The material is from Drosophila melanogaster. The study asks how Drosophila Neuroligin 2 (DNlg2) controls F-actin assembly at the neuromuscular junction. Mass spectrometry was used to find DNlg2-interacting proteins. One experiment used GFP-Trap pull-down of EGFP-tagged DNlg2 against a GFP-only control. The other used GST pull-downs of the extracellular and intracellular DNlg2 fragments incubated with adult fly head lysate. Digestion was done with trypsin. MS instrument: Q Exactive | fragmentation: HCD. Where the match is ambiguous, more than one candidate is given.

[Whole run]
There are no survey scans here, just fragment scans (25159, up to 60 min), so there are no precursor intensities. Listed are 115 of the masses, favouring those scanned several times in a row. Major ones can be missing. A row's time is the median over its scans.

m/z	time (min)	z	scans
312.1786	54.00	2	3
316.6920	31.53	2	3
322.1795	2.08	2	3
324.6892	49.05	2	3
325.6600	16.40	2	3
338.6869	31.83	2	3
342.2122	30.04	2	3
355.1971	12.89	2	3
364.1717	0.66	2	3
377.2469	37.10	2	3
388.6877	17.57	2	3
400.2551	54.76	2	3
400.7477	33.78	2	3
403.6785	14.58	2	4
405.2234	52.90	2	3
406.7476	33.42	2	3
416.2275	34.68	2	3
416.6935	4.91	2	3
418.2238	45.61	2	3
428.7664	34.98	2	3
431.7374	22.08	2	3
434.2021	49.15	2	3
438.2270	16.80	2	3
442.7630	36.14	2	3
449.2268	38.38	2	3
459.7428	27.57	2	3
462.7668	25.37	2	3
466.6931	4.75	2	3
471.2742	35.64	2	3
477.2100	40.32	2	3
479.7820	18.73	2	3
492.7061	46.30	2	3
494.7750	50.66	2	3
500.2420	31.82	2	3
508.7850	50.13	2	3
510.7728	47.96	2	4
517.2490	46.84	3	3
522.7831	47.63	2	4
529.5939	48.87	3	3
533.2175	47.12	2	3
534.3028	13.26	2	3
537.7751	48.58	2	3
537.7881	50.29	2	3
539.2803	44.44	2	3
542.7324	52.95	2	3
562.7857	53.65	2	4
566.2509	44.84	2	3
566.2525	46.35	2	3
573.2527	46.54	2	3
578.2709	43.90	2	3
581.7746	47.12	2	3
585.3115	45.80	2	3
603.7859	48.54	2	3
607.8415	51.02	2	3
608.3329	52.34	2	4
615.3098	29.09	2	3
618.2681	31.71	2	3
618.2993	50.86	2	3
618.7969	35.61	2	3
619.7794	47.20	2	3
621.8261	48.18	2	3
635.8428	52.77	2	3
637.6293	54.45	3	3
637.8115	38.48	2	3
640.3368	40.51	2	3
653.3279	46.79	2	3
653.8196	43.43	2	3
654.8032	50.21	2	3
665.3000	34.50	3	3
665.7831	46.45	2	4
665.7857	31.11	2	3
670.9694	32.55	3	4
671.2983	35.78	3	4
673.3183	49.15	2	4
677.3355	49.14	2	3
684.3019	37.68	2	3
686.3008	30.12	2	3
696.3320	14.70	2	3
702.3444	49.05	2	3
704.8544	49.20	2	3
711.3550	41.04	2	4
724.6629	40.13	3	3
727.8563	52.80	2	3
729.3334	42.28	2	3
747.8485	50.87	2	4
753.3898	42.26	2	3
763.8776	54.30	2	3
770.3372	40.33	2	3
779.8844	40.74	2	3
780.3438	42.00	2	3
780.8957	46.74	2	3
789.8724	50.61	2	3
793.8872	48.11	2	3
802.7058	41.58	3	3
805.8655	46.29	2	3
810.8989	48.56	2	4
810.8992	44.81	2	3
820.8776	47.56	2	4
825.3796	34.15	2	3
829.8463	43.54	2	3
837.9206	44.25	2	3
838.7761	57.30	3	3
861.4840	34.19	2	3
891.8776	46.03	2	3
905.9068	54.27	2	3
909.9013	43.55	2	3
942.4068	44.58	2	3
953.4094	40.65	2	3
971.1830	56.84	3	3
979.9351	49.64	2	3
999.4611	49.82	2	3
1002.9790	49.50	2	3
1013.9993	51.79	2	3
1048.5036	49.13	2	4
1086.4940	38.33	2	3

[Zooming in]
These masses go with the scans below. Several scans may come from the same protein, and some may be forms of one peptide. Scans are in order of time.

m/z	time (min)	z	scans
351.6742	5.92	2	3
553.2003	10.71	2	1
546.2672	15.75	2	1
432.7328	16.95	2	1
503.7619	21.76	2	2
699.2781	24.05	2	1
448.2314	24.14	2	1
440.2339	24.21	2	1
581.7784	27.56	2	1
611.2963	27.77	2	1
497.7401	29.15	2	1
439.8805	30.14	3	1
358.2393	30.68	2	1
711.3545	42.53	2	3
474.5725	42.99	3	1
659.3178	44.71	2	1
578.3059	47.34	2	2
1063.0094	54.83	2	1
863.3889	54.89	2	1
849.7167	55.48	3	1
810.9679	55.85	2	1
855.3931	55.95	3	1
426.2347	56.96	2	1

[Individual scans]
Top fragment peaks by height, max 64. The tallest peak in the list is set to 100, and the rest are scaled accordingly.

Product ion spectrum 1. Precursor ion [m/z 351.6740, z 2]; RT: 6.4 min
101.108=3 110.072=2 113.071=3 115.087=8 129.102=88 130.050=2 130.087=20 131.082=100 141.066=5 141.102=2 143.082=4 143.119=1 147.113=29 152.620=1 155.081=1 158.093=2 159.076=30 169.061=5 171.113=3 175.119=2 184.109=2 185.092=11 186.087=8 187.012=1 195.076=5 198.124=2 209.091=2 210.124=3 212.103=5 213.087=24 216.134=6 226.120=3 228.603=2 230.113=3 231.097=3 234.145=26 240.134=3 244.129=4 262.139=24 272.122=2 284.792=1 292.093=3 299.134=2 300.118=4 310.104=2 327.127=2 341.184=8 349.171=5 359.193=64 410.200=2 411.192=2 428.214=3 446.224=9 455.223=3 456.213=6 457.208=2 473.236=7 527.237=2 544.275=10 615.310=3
Sequence: SAANPDK (prob. 99%)
Peaks accounted for: 101.108 = K immonium, 115.087 = int(AA-CO), 129.102 = y1-H2O, 130.087 = y1-NH3, 131.082 = a2, 141.066 = b2-H2O, 143.082 = int(AA), 147.113 = y1, 158.093 = int(AN-CO), 159.076 = b2, 185.092 = int(PD-CO), 186.087 = int(AN), 212.103 = b3-H2O, 213.087 = int(PD), 230.113 = b3, 244.129 = y2-H2O, 262.139 = y2, 327.127 = b4-NH3, 341.184 = y3-H2O, 359.193 = y3, 455.223 = y4-H2O, 456.213 = y4-NH3, 473.236 = y4, 544.275 = y5, 615.310 = y6

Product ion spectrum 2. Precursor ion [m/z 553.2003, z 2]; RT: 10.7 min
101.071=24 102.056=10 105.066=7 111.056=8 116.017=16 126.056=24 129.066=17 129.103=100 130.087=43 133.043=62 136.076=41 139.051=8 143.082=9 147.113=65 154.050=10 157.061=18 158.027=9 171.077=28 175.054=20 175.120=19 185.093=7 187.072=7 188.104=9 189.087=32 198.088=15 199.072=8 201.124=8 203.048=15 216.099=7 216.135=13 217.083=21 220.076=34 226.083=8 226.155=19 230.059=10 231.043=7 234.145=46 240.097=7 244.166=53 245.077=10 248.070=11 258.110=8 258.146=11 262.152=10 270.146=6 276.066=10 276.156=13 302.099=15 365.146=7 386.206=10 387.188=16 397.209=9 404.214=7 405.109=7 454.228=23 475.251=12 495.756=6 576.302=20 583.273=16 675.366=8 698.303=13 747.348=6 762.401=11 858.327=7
Sequence: C(+57.02)SC(+57.02)DEGYSK (prob. 99%)
Peaks accounted for: 102.056 = E immonium, 129.103 = y1-H2O, 130.087 = y1-NH3, 133.043 = a1, 136.076 = Y immonium, 147.113 = y1, 216.135 = y2-H2O, 220.076 = a2, 230.059 = b2-H2O, 234.145 = y2, 248.070 = b2, 302.099 = int(DEG), 397.209 = y3, 405.109 = int(C(+57.02)DE), 454.228 = y4, 583.273 = y5, 698.303 = y6, 858.327 = y7

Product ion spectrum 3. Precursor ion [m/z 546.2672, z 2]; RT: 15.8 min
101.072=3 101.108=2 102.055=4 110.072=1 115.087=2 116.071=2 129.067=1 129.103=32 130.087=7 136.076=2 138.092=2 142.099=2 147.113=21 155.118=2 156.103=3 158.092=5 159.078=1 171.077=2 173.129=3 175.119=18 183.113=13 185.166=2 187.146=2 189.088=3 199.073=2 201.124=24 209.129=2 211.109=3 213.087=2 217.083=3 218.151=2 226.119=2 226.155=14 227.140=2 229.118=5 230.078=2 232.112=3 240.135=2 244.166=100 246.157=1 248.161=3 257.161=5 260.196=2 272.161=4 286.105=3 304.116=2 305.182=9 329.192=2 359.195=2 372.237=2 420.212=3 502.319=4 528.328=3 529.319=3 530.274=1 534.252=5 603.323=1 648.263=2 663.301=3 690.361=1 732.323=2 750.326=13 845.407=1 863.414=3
Sequence: EVISENDGTK (prob. 90%)
Peaks accounted for: 101.108 = K immonium, 102.055 = a1, 129.103 = y1-H2O, 130.087 = y1-NH3, 147.113 = y1, 201.124 = a2, 211.109 = b2-H2O, 229.118 = b2, 248.161 = y2, 305.182 = y3, 420.212 = y4, 534.252 = y5, 663.301 = y6, 732.323 = y7-H2O, 750.326 = y7, 845.407 = y8-H2O, 863.414 = y8

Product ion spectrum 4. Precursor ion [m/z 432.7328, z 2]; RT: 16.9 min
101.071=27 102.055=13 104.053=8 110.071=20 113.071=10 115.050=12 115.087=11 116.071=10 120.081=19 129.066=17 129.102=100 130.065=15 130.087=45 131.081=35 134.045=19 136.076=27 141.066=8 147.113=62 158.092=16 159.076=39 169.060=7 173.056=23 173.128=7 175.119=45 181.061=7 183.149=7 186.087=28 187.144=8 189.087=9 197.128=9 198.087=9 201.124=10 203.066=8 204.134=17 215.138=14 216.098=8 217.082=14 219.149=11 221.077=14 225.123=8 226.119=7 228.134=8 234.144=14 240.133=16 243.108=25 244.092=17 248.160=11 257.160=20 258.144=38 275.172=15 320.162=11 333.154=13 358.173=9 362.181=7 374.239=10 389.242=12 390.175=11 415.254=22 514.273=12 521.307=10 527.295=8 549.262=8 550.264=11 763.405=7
Sequence: TGGQFVQK (prob. 99%)
Peaks accounted for: 101.071 = Q immonium, 120.081 = F immonium, 129.102 = y1-H2O, 130.087 = y1-NH3, 131.081 = a2, 141.066 = b2-H2O, 147.113 = y1, 159.076 = b2, 198.087 = b3-H2O, 216.098 = b3, 243.108 = int(GGQ), 257.160 = y2-H2O, 258.144 = y2-NH3, 275.172 = y2, 333.154 = int(GQF), 374.239 = y3, 390.175 = int(GGQF), 521.307 = y4, 763.405 = y7

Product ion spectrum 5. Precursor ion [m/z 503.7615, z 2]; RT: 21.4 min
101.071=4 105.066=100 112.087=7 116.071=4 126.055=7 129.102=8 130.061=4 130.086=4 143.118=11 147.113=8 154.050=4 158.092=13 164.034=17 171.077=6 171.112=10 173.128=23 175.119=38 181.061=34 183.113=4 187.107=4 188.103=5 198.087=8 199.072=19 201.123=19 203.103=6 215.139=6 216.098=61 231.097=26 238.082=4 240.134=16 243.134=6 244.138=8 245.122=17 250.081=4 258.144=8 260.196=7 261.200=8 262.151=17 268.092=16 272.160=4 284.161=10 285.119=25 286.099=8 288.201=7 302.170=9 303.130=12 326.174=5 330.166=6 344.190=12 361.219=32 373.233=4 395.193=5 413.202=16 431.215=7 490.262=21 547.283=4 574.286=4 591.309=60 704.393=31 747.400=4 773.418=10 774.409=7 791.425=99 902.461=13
Sequence: SQSLTEVSR (prob. 99%)
Peaks accounted for: 101.071 = Q immonium, 112.087 = R-NH3 immonium, 158.092 = y1-NH3, 173.128 = int(SL-CO), 175.119 = y1, 183.113 = int(SL-H2O), 187.107 = int(VS), 188.103 = a2, 198.087 = b2-H2O, 199.072 = b2-NH3, 201.123 = int(SL), 203.103 = int(TE-CO), 215.139 = int(LT), 216.098 = b2, 231.097 = int(TE), 244.138 = y2-H2O, 245.122 = y2-NH3, 262.151 = y2, 284.161 = int(SLT-H2O), 285.119 = b3-H2O, 302.170 = int(SLT), 303.130 = b3, 330.166 = int(TEV), 344.190 = y3-NH3, 361.219 = y3, 431.215 = int(SLTE), 490.262 = y4, 574.286 = y5-NH3, 591.309 = y5, 704.393 = y6, 773.418 = y7-H2O, 791.425 = y7, 902.461 = y8-NH3

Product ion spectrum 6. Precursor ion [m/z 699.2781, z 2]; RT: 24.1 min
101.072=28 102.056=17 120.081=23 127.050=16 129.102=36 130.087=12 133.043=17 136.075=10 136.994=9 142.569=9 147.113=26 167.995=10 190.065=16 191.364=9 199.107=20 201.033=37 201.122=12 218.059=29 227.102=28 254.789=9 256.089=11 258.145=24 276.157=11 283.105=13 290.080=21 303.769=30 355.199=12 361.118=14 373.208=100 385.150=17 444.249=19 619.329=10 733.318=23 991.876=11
Sequence: GC(+57.02)ENGFC(+57.02)EAPEK (prob. 95%)
Peaks accounted for: 102.056 = E immonium, 120.081 = F immonium, 129.102 = y1-H2O, 130.087 = y1-NH3, 133.043 = C(cam) immonium, 147.113 = y1, 190.065 = a2, 199.107 = int(PE-CO), 218.059 = b2, 227.102 = int(PE), 258.145 = y2-H2O, 276.157 = y2, 290.080 = int(C(+57.02)E), 355.199 = y3-H2O, 361.118 = int(C(+57.02)EA), 373.208 = y3, 444.249 = y4, 733.318 = y6

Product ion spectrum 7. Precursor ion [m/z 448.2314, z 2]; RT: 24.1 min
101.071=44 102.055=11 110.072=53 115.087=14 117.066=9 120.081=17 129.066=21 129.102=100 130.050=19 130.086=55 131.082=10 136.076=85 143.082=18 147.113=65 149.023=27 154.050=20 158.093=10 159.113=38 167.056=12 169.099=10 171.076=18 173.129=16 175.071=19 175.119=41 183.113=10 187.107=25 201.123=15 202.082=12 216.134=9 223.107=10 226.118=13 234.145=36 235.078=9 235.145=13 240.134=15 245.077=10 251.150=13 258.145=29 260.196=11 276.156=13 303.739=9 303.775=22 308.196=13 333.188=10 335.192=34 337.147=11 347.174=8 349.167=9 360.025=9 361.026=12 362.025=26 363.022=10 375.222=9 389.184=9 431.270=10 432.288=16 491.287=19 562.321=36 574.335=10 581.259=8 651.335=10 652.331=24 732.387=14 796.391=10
Sequence: VSM(+15.99)AGVTSK (prob. 99%)
Peaks accounted for: 129.102 = y1-H2O, 130.086 = y1-NH3, 147.113 = y1, 159.113 = a2, 169.099 = b2-H2O, 187.107 = b2, 216.134 = y2-H2O, 234.145 = y2, 240.134 = int(GVT-H2O), 258.145 = int(GVT), 335.192 = y3, 491.287 = y5, 562.321 = y6, 732.387 = y8-CH4SO, 796.391 = y8

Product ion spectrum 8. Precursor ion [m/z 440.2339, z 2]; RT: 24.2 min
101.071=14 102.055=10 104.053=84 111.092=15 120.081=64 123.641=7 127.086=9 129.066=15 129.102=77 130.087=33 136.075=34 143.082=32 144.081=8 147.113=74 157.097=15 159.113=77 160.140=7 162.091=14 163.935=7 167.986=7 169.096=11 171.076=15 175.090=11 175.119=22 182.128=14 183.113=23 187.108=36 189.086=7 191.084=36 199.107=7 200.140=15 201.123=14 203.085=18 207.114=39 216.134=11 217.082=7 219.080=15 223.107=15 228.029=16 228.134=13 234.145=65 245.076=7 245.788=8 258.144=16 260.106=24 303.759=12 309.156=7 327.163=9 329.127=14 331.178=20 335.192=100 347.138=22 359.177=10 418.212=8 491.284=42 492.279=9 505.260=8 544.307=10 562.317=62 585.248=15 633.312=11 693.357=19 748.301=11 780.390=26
Relative to scan 7, this peptide measures about 16.00 Da lighter. Shared peaks include that scan's b2, y1, y2, y3, y5 and y6. Moved by the same mass: scan 7's y8 to 780.390.
Sequence: VSMAGVTSK (prob. 99%)
Peaks accounted for: 101.071 = int(AG-CO), 104.053 = M immonium, 129.066 = int(AG), 129.102 = y1-H2O, 130.087 = y1-NH3, 147.113 = y1, 157.097 = int(GV), 159.113 = a2, 169.096 = b2-H2O, 171.076 = int(TS-H2O), 175.090 = int(MA-CO), 183.113 = int(VT-H2O), 187.108 = b2, 189.086 = int(TS), 191.084 = int(SM-CO), 201.123 = int(VT), 203.085 = int(MA), 216.134 = y2-H2O, 219.080 = int(SM), 228.134 = int(AGV), 234.145 = y2, 258.144 = int(GVT), 260.106 = int(MAG), 335.192 = y3, 347.138 = int(SMAG), 359.177 = int(MAGV), 491.284 = y5, 544.307 = y6-H2O, 562.317 = y6, 693.357 = y7, 780.390 = y8

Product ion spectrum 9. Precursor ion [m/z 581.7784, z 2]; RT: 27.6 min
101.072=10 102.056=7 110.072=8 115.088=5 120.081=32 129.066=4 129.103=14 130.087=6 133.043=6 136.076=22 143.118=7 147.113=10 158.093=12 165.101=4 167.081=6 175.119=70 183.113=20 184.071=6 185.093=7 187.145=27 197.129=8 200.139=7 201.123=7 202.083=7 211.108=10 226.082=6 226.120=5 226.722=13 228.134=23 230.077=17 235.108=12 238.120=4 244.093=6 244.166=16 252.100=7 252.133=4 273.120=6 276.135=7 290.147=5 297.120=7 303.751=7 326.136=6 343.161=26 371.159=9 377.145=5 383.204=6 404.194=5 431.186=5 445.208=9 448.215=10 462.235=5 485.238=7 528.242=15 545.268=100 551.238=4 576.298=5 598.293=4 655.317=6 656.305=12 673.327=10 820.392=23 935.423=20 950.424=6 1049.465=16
Sequence: INDFQPSADR (prob. 99%)
Peaks accounted for: 101.072 = Q immonium, 120.081 = F immonium, 158.093 = y1-NH3, 167.081 = int(PS-H2O), 175.119 = y1, 185.093 = int(PS), 200.139 = a2, 202.083 = int(ND-CO), 211.108 = b2-NH3, 226.120 = int(QP), 228.134 = b2, 230.077 = int(ND), 273.120 = y2-NH3, 276.135 = int(FQ), 290.147 = y2, 326.136 = b3-NH3, 343.161 = b3, 371.159 = int(PSAD), 377.145 = int(NDF), 431.186 = y4-NH3, 448.215 = y4, 528.242 = y5-NH3, 545.268 = y5, 655.317 = y6-H2O, 656.305 = y6-NH3, 673.327 = y6, 820.392 = y7, 935.423 = y8, 1049.465 = y9

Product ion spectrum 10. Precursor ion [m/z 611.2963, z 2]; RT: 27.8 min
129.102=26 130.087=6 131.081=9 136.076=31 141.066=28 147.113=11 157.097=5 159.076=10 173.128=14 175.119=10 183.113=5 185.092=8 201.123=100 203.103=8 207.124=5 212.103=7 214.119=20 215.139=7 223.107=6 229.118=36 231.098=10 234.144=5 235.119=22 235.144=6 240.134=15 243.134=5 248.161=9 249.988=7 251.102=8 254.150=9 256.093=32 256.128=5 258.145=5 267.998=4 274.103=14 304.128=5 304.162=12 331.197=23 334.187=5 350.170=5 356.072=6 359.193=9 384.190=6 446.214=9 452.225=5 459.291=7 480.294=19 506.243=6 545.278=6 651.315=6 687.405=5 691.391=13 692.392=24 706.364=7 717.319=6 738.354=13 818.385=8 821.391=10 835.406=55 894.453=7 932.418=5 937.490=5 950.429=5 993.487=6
Sequence: GTDIPSAQYGGR (prob. 99%)
Peaks accounted for: 131.081 = a2, 136.076 = Y immonium, 141.066 = b2-H2O, 159.076 = b2, 175.119 = y1, 256.093 = b3-H2O, 256.128 = int(PSA), 274.103 = b3, 384.190 = int(PSAQ), 452.225 = y4, 651.315 = y6, 738.354 = y7, 818.385 = y8-NH3, 835.406 = y8

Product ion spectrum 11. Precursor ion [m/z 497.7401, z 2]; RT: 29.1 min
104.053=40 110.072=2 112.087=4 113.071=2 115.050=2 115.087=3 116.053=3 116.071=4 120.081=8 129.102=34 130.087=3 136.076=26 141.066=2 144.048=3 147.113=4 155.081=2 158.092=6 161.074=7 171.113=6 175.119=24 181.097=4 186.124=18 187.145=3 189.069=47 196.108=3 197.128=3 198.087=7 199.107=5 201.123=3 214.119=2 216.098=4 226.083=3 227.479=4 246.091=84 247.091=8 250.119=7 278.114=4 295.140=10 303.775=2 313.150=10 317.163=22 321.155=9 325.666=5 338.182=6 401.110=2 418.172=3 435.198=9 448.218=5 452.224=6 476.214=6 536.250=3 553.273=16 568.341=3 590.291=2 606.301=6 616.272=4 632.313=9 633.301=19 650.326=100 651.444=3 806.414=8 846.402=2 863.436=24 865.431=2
Sequence: MGGVPTNYR (prob. 99%)
Peaks accounted for: 104.053 = M immonium, 112.087 = R-NH3 immonium, 115.050 = int(GG), 136.076 = Y immonium, 158.092 = y1-NH3, 161.074 = a2, 171.113 = int(PT-CO), 175.119 = y1, 181.097 = int(PT-H2O), 189.069 = b2, 197.128 = int(VP), 198.087 = int(TN-H2O), 199.107 = int(PT), 214.119 = int(GGV), 216.098 = int(TN), 246.091 = b3, 250.119 = int(NY-CO), 278.114 = int(NY), 295.140 = int(PTN-H2O), 313.150 = int(PTN), 321.155 = y2-NH3, 325.666 = y5(2+), 338.182 = y2, 435.198 = y3-NH3, 452.224 = y3, 476.214 = int(PTNY), 536.250 = y4-NH3, 553.273 = y4, 632.313 = y5-H2O, 633.301 = y5-NH3, 650.326 = y5, 806.414 = y7, 846.402 = y8-NH3, 863.436 = y8

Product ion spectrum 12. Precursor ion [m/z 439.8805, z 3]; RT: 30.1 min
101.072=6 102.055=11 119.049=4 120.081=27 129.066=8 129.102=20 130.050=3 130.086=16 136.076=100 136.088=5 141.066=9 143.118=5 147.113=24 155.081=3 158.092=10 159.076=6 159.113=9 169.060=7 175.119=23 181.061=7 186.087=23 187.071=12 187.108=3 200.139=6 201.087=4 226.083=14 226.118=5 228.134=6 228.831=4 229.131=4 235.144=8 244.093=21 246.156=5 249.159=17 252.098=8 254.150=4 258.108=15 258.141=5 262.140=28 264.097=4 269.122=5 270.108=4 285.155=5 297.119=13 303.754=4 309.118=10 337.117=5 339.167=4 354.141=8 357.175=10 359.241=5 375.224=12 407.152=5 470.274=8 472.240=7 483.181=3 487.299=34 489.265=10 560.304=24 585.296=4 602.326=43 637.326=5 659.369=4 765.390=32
Sequence: ENAGEASVANLDK (prob. 99%)
Peaks accounted for: 102.055 = a1, 129.102 = y1-H2O, 130.086 = y1-NH3, 147.113 = y1, 226.083 = b2-H2O, 244.093 = b2, 258.108 = int(AGE), 262.140 = y2, 285.155 = int(VAN), 297.119 = b3-H2O, 354.141 = b4-H2O, 375.224 = y3, 472.240 = y4-NH3, 483.181 = b5-H2O, 489.265 = y4, 560.304 = y5, 659.369 = y6

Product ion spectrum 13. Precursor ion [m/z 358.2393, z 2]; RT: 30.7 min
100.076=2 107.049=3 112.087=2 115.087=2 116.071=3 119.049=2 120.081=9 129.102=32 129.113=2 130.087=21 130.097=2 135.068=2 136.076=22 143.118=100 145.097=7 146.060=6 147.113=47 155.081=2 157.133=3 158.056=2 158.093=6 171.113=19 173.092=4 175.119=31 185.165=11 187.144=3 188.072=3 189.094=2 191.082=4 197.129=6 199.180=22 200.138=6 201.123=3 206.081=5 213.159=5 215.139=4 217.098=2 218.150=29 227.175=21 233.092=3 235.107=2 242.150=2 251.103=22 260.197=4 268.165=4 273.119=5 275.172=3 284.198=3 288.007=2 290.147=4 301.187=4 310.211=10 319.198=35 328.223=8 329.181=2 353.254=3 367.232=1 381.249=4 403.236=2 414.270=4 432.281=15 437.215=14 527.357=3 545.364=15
Sequence: AVLLTAK (prob. 85%) / AVIITAK (prob. 10%)
I/L variants: identical fragment masses.
Peaks accounted for (top candidate): 129.102 = y1-H2O, 130.087 = y1-NH3, 143.118 = a2, 145.097 = int(TA-CO), 147.113 = y1, 155.081 = int(TA-H2O), 171.113 = b2, 173.092 = int(TA), 185.165 = int(VL-CO), 187.144 = int(LT-CO), 197.129 = int(LT-H2O), 199.180 = int(LL-CO), 200.138 = y2-H2O, 201.123 = y2-NH3, 213.159 = int(VL), 215.139 = int(LT), 218.150 = y2, 227.175 = int(LL), 284.198 = b3, 301.187 = y3-H2O, 310.211 = int(LLT-H2O), 319.198 = y3, 328.223 = int(LLT), 414.270 = y4-H2O, 432.281 = y4, 527.357 = y5-H2O, 545.364 = y5

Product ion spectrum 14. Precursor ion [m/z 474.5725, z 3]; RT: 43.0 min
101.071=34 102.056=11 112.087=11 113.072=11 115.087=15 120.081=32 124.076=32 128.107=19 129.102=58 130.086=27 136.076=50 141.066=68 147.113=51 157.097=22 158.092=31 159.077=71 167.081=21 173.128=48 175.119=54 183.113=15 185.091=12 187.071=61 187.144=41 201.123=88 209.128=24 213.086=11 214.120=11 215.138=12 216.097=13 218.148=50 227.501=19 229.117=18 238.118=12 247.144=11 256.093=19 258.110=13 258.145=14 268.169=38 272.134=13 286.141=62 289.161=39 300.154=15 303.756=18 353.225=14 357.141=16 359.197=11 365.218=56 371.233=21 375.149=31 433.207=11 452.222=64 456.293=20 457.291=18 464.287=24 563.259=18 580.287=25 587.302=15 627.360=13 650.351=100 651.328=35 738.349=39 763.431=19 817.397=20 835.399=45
Compared with scan 10, this peptide measures about 200.12 Da heavier. Shared peaks include that scan's y1, y4, y6, y7 and y8. Shifted by that mass: that scan's b2 to 359.197 (b4 here).
Sequence: VTGTDIPSAQYGGR (prob. 99%)
Peaks accounted for: 101.071 = Q immonium, 112.087 = R-NH3 immonium, 136.076 = Y immonium, 158.092 = y1-NH3, 173.128 = a2, 175.119 = y1, 183.113 = b2-H2O, 201.123 = b2, 258.145 = b3, 272.134 = y3-NH3, 289.161 = y3, 359.197 = b4, 375.149 = int(TGTD), 452.222 = y4, 563.259 = y5-NH3, 580.287 = y5, 587.302 = b6, 651.328 = y6, 738.349 = y7, 817.397 = y8-H2O, 835.399 = y8
Probably co-isolated: ADIGEVFAK, charge 2, m/z 475.25; its peaks: 147.113 = y1, 187.071 = b2, 218.148 = y2, 300.154 = b3, 365.218 = y3, 464.287 = y4, 650.351 = y6, 763.431 = y7

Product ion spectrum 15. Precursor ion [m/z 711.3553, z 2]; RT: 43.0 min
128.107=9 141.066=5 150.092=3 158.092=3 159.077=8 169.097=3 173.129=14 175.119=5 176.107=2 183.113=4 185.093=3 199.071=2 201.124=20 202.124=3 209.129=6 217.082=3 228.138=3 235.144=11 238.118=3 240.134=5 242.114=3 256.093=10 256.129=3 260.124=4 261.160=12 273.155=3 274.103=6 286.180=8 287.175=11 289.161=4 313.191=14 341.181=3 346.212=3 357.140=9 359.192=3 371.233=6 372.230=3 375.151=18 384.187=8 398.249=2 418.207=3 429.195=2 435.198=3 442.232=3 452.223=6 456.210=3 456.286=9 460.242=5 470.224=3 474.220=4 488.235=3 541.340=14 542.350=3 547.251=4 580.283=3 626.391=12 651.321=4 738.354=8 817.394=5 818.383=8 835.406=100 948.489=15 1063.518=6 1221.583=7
Same neutral mass as scan 14, in a different charge state and at about the same time. The peaks in common include scan 14's b4, y1, y3, y4, y5, y6, y7 and y8.
Sequence: VTGTDIPSAQYGGR (prob. 99%)
Peaks accounted for: 141.066 = int(TG-H2O), 158.092 = y1-NH3, 159.077 = int(TG), 173.129 = a2, 175.119 = y1, 183.113 = b2-H2O, 185.093 = int(PS), 199.071 = int(TD-H2O), 201.124 = b2, 217.082 = int(TD), 238.118 = int(PSA-H2O), 240.134 = b3-H2O, 242.114 = int(TGT-H2O), 256.093 = int(GTD-H2O), 256.129 = int(PSA), 260.124 = int(TGT), 274.103 = int(GTD), 289.161 = y3, 341.181 = b4-H2O, 359.192 = b4, 375.151 = int(TGTD), 384.187 = int(PSAQ), 418.207 = y8(2+), 435.198 = y4-NH3, 452.223 = y4, 456.210 = b5-H2O, 474.220 = b5, 547.251 = int(PSAQY), 580.283 = y5, 651.321 = y6, 738.354 = y7, 817.394 = y8-H2O, 818.383 = y8-NH3, 835.406 = y8, 948.489 = y9, 1063.518 = y10, 1221.583 = y12

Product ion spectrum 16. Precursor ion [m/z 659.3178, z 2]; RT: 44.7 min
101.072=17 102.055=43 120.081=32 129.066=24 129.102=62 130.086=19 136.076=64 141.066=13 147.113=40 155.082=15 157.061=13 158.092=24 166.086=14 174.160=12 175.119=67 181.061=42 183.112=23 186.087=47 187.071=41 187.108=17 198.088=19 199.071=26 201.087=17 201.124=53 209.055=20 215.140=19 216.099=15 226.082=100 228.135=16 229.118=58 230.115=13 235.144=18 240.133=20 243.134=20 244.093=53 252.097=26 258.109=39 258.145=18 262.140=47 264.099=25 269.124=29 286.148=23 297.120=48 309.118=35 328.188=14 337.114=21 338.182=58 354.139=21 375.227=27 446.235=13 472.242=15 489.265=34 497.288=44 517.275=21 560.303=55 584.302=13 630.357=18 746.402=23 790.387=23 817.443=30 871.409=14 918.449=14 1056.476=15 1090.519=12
Same neutral mass as scan 12, at another charge, but 15 min later. Shared peaks include scan 12's b2, y1, y2, y3, y4 and y5.
Sequence: ENAGEASVANLDK (prob. 99%)
Peaks accounted for: 102.055 = a1, 129.102 = y1-H2O, 130.086 = y1-NH3, 147.113 = y1, 216.099 = a2, 226.082 = b2-H2O, 240.133 = int(ASV-H2O), 244.093 = b2, 258.109 = int(AGE), 258.145 = int(ASV), 262.140 = y2, 297.120 = b3-H2O, 354.139 = b4-H2O, 375.227 = y3, 472.242 = y4-NH3, 489.265 = y4, 560.303 = y5, 746.402 = y7, 817.443 = y8

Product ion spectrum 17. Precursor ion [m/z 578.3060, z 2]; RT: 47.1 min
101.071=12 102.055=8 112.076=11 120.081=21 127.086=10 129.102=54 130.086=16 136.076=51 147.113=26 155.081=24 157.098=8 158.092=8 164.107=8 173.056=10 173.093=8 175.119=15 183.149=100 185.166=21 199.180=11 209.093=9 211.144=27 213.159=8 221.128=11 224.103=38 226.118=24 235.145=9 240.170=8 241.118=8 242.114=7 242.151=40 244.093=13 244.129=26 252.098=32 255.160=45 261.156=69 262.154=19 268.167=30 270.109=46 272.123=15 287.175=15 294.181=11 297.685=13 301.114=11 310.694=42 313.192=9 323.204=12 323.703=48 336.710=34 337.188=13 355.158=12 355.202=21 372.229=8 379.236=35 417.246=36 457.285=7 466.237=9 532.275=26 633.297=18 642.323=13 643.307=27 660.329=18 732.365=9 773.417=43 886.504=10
Sequence: DGPILQDGVNK (prob. 99%)
Peaks accounted for: 101.071 = Q immonium, 129.102 = y1-H2O, 130.086 = y1-NH3, 147.113 = y1, 173.056 = b2, 242.114 = a3, 244.129 = y2-NH3, 252.098 = b3-H2O, 261.156 = y2, 268.167 = int(GPI), 270.109 = b3, 272.123 = int(DGV), 301.114 = int(QDG), 417.246 = y4, 532.275 = y5, 642.323 = y6-H2O, 643.307 = y6-NH3, 660.329 = y6, 773.417 = y7, 886.504 = y8

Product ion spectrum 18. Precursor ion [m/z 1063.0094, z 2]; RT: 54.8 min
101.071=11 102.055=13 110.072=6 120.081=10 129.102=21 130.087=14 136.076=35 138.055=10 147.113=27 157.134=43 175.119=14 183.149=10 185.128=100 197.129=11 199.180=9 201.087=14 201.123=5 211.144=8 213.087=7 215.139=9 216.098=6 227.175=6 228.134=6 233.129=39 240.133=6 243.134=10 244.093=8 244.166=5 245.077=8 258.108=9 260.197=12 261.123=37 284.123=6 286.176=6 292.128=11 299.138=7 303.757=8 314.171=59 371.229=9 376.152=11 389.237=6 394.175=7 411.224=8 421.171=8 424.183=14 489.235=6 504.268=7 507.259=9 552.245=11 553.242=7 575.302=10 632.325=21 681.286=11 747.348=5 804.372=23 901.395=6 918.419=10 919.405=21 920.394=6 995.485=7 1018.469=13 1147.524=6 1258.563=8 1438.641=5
Sequence: LAELPYYQEVN(+0.98)GDGADELK (prob. 90%)
Peaks accounted for: 101.071 = Q immonium, 102.055 = E immonium, 129.102 = y1-H2O, 130.087 = y1-NH3, 136.076 = Y immonium, 147.113 = y1, 157.134 = a2, 183.149 = int(LP-CO), 185.128 = b2, 201.087 = int(AE), 211.144 = int(LP), 215.139 = int(EL-CO), 233.129 = int(PY-CO), 243.134 = int(EL), 244.093 = int(DGA), 245.077 = int(DE), 258.108 = int(QE), 260.197 = y2, 261.123 = int(PY), 286.176 = a3, 292.128 = int(YQ), 314.171 = b3, 371.229 = y3-H2O, 389.237 = y3, 411.224 = int(AELP), 421.171 = int(YQE), 424.183 = int(PYY), 504.268 = y4, 552.245 = int(PYYQ), 575.302 = y5, 632.325 = y6, 681.286 = int(PYYQE), 747.348 = y7, 804.372 = y8, 901.395 = y9-H2O, 919.405 = y9, 1018.469 = y10, 1147.524 = y11, 1258.563 = y12-NH3, 1438.641 = y13

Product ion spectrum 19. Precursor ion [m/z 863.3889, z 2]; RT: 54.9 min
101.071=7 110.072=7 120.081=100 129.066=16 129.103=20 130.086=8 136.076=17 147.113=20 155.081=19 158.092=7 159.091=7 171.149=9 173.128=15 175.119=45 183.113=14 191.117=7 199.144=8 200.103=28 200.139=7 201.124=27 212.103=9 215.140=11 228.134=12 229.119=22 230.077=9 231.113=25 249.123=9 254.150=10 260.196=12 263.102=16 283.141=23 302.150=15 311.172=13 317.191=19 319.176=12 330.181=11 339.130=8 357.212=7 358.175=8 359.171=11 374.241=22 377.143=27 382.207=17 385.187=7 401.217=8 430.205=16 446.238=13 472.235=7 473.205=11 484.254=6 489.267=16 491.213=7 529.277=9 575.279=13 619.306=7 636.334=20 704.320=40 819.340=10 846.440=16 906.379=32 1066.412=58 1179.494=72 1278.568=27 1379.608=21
Sequence: AGAFTVLC(+57.02)SDEEEAAR (prob. 99%)
Peaks accounted for: 101.071 = a2, 120.081 = F immonium, 129.066 = b2, 158.092 = y1-NH3, 173.128 = int(TV-CO), 175.119 = y1, 183.113 = int(TV-H2O), 200.103 = b3, 201.124 = int(TV), 231.113 = int(FT-H2O), 249.123 = int(FT), 317.191 = y3, 430.205 = b5-H2O, 446.238 = y4, 529.277 = b6-H2O, 575.279 = y5, 704.320 = y6, 819.340 = y7, 906.379 = y8, 1066.412 = y9, 1179.494 = y10, 1278.568 = y11, 1379.608 = y12

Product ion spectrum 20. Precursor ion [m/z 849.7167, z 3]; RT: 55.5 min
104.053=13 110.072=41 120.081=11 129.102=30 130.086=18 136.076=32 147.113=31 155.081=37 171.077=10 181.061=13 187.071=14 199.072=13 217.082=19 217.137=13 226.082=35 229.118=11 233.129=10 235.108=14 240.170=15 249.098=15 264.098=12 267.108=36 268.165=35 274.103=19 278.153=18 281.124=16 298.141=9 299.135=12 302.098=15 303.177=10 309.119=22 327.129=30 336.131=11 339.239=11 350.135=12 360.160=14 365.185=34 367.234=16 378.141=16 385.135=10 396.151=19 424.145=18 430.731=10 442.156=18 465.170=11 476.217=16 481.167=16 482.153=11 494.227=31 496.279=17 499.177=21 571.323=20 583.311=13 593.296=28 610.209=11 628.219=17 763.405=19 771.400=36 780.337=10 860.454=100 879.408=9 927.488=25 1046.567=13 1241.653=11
Sequence: (-17.03)-QNTDGEYAMLEHESVPGIVESMK (prob. 99%)
Peaks accounted for: 104.053 = M immonium, 110.072 = H immonium, 129.102 = y1-H2O, 130.086 = y1-NH3, 136.076 = Y immonium, 147.113 = y1, 155.081 = int(PG), 187.071 = int(GE), 199.072 = int(TD-H2O), 217.082 = int(TD), 226.082 = b2, 229.118 = int(VE), 235.108 = int(YA), 249.098 = int(EH-H2O), 267.108 = int(EH), 268.165 = int(PGI), 274.103 = int(TDG), 278.153 = y2, 299.135 = a3, 302.098 = int(DGE), 309.119 = b3-H2O, 327.129 = b3, 350.135 = int(GEY), 365.185 = y3, 367.234 = int(VPGI), 378.141 = int(EHE-H2O), 396.151 = int(EHE), 424.145 = b4-H2O, 430.731 = y8(2+), 442.156 = b4, 476.217 = y4-H2O, 481.167 = b5-H2O, 482.153 = b5-NH3, 494.227 = y4, 496.279 = int(PGIVE), 499.177 = b5, 583.311 = int(PGIVES), 593.296 = y5, 610.209 = b6-H2O, 628.219 = b6, 763.405 = y7, 860.454 = y8

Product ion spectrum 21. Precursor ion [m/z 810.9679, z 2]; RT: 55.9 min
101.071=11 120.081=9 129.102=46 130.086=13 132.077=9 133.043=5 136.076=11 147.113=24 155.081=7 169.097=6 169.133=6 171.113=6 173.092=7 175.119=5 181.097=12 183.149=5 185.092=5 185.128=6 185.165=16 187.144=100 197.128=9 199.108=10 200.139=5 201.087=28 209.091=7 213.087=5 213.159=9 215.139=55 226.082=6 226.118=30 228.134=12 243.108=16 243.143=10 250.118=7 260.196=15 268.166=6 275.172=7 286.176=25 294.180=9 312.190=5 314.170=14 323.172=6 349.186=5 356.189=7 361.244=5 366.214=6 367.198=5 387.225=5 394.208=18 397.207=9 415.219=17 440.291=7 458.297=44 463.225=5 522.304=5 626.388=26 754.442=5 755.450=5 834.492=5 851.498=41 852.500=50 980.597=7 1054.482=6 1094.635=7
Sequence: TIAELNKPGAPAPTLK (prob. 99%)
Peaks accounted for: 129.102 = y1-H2O, 130.086 = y1-NH3, 147.113 = y1, 155.081 = int(PG), 169.097 = int(AP), 171.113 = int(PT-CO), 173.092 = int(AE-CO), 181.097 = int(PT-H2O), 185.128 = int(IA), 187.144 = a2, 197.128 = b2-H2O, 199.108 = int(PT), 200.139 = int(LN-CO), 201.087 = int(AE), 215.139 = b2, 226.118 = int(PGA), 228.134 = int(LN), 243.143 = int(NK), 260.196 = y2, 268.166 = b3-H2O, 286.176 = b3, 294.180 = int(PTL-H2O), 312.190 = int(PTL), 314.170 = int(IAE), 323.172 = int(PGAP), 361.244 = y3, 367.198 = int(PAPT), 387.225 = a4, 394.208 = int(PGAPA), 397.207 = b4-H2O, 415.219 = b4, 440.291 = y4-H2O, 458.297 = y4, 626.388 = y6, 754.442 = y8, 851.498 = y9

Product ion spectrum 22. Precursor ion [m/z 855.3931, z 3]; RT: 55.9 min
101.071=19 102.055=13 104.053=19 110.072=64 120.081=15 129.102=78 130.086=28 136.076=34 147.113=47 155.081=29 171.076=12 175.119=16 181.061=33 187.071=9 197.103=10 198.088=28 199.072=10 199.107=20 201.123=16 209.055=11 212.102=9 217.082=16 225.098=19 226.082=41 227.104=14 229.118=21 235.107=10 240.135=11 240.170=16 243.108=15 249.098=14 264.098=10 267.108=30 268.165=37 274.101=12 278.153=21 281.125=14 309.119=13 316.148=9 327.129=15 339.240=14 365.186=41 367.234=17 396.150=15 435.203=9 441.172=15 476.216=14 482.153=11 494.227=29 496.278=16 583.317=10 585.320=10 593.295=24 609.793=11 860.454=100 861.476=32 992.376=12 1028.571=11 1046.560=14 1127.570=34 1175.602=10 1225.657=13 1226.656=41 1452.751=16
Compared with scan 20, the neutral mass is about 17.03 Da heavier. Shared peaks include scan 20's y1, y2, y3, y4, y5 and y8. Moved by the same mass: that scan's b2 to 243.108.
Sequence: QNTDGEYAMLEHESVPGIVESMK (prob. 90%)
Peaks accounted for: 101.071 = a1, 102.055 = E immonium, 104.053 = M immonium, 110.072 = H immonium, 129.102 = y1-H2O, 130.086 = y1-NH3, 136.076 = Y immonium, 147.113 = y1, 155.081 = int(PG), 187.071 = int(GE), 199.072 = int(TD-H2O), 201.123 = int(VE-CO), 217.082 = int(TD), 225.098 = b2-H2O, 226.082 = b2-NH3, 229.118 = int(VE), 235.107 = int(YA), 243.108 = b2, 249.098 = int(EH-H2O), 267.108 = int(EH), 268.165 = int(PGI), 274.101 = int(TDG), 278.153 = y2, 316.148 = int(ESV), 327.129 = b3-NH3, 365.186 = y3, 367.234 = int(VPGI), 396.150 = int(EHE), 441.172 = b4-H2O, 476.216 = y4-H2O, 494.227 = y4, 496.278 = int(PGIVE), 593.295 = y5, 860.454 = y8, 992.376 = b9-H2O, 1046.560 = y10, 1175.602 = y11

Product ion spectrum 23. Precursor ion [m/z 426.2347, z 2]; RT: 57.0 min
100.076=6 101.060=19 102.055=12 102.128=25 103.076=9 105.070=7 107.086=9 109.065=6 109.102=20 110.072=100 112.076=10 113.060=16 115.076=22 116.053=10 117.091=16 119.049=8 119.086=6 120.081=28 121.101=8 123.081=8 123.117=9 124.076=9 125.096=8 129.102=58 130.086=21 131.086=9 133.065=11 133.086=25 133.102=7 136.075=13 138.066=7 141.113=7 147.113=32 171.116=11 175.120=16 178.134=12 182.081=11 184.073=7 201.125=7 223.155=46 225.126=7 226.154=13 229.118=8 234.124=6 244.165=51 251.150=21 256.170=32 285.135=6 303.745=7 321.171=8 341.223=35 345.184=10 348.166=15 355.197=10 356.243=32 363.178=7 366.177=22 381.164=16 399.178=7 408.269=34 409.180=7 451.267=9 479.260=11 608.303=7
Sequence: HIDIEPK (prob. 99%)
Peaks accounted for: 102.055 = E immonium, 110.072 = H immonium, 129.102 = y1-H2O, 130.086 = y1-NH3, 147.113 = y1, 223.155 = a2, 226.154 = y2-H2O, 244.165 = y2, 251.150 = b2, 348.166 = b3-H2O, 355.197 = y3-H2O, 366.177 = b3, 451.267 = a4, 479.260 = b4, 608.303 = b5

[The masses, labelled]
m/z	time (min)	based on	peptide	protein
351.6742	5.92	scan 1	SAANPDK	SdhA
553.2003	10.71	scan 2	C(+57.02)SC(+57.02)DEGYSK	eater
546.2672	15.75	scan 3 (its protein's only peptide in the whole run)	EVISENDGTK	Sfp78E (rests on one peptide)
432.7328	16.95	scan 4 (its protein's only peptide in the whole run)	TGGQFVQK	Cyp4ad1 (rests on one peptide)
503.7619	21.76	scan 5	SQSLTEVSR	Idh3g
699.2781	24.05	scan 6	GC(+57.02)ENGFC(+57.02)EAPEK	eater
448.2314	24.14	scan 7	VSM(+15.99)AGVTSK	Got2-RA
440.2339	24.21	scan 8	VSMAGVTSK	Got2-RA
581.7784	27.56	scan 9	INDFQPSADR	Gnpda
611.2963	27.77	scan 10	GTDIPSAQYGGR	Idh3g
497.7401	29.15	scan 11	MGGVPTNYR	SdhA
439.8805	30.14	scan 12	ENAGEASVANLDK	SdhA
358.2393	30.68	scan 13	AVLLTAK	MIP15314p (D2NUG2)
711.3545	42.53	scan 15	VTGTDIPSAQYGGR	Idh3g
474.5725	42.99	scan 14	VTGTDIPSAQYGGR	Idh3g
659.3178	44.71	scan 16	ENAGEASVANLDK	SdhA
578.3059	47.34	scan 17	DGPILQDGVNK	SdhA
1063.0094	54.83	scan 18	LAELPYYQEVN(+0.98)GDGADELK	MIP15314p (D2NUG2)
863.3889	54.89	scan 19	AGAFTVLC(+57.02)SDEEEAAR	Got2-RA
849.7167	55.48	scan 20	(-17.03)-QNTDGEYAMLEHESVPGIVESMK	Idh3g
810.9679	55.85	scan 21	TIAELNKPGAPAPTLK	SdhA
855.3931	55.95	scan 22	QNTDGEYAMLEHESVPGIVESMK	Idh3g
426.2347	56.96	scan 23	HIDIEPK	Gnpda

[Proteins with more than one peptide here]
- Scans 1, 11, 12, 16, 17 and 21: 5 peptides of Succinate dehydrogenase [ubiquinone] flavoprotein subunit, mitochondrial (SdhA, Q94523). These scans cover residues 41-47, 407-415, 468-496 and 526-536 of its 661 residues.
- Scans 2 and 6: 2 peptides of Eater (eater, D9IQD9). These scans cover residues 346-354 and 961-972 of its 1404 residues.
- Scans 5, 10, 14, 15, 20 and 22: 4 peptides of Isocitrate dehydrogenase (NAD(+)) 3 non-catalytic subunit gamma, isoform A (Idh3g, Q8MT18). These scans cover residues 44-57, 126-134 and 171-193 of its 402 residues.
- Scans 7, 8 and 19: 2 peptides of Aspartate aminotransferase (Got2-RA, H5V866). These scans cover residues 290-305 and 410-418 of its 432 residues.
- Scans 9 and 23: 2 peptides of Glucosamine-6-phosphate deaminase (Gnpda, Q9VMP9). These scans cover residues 24-33 and 96-102 of its 273 residues.
- Scans 13 and 18: 2 peptides of MIP15314p (CG16936-RA, D2NUG2). These scans cover residues 34-40 and 209-227 of its 240 residues.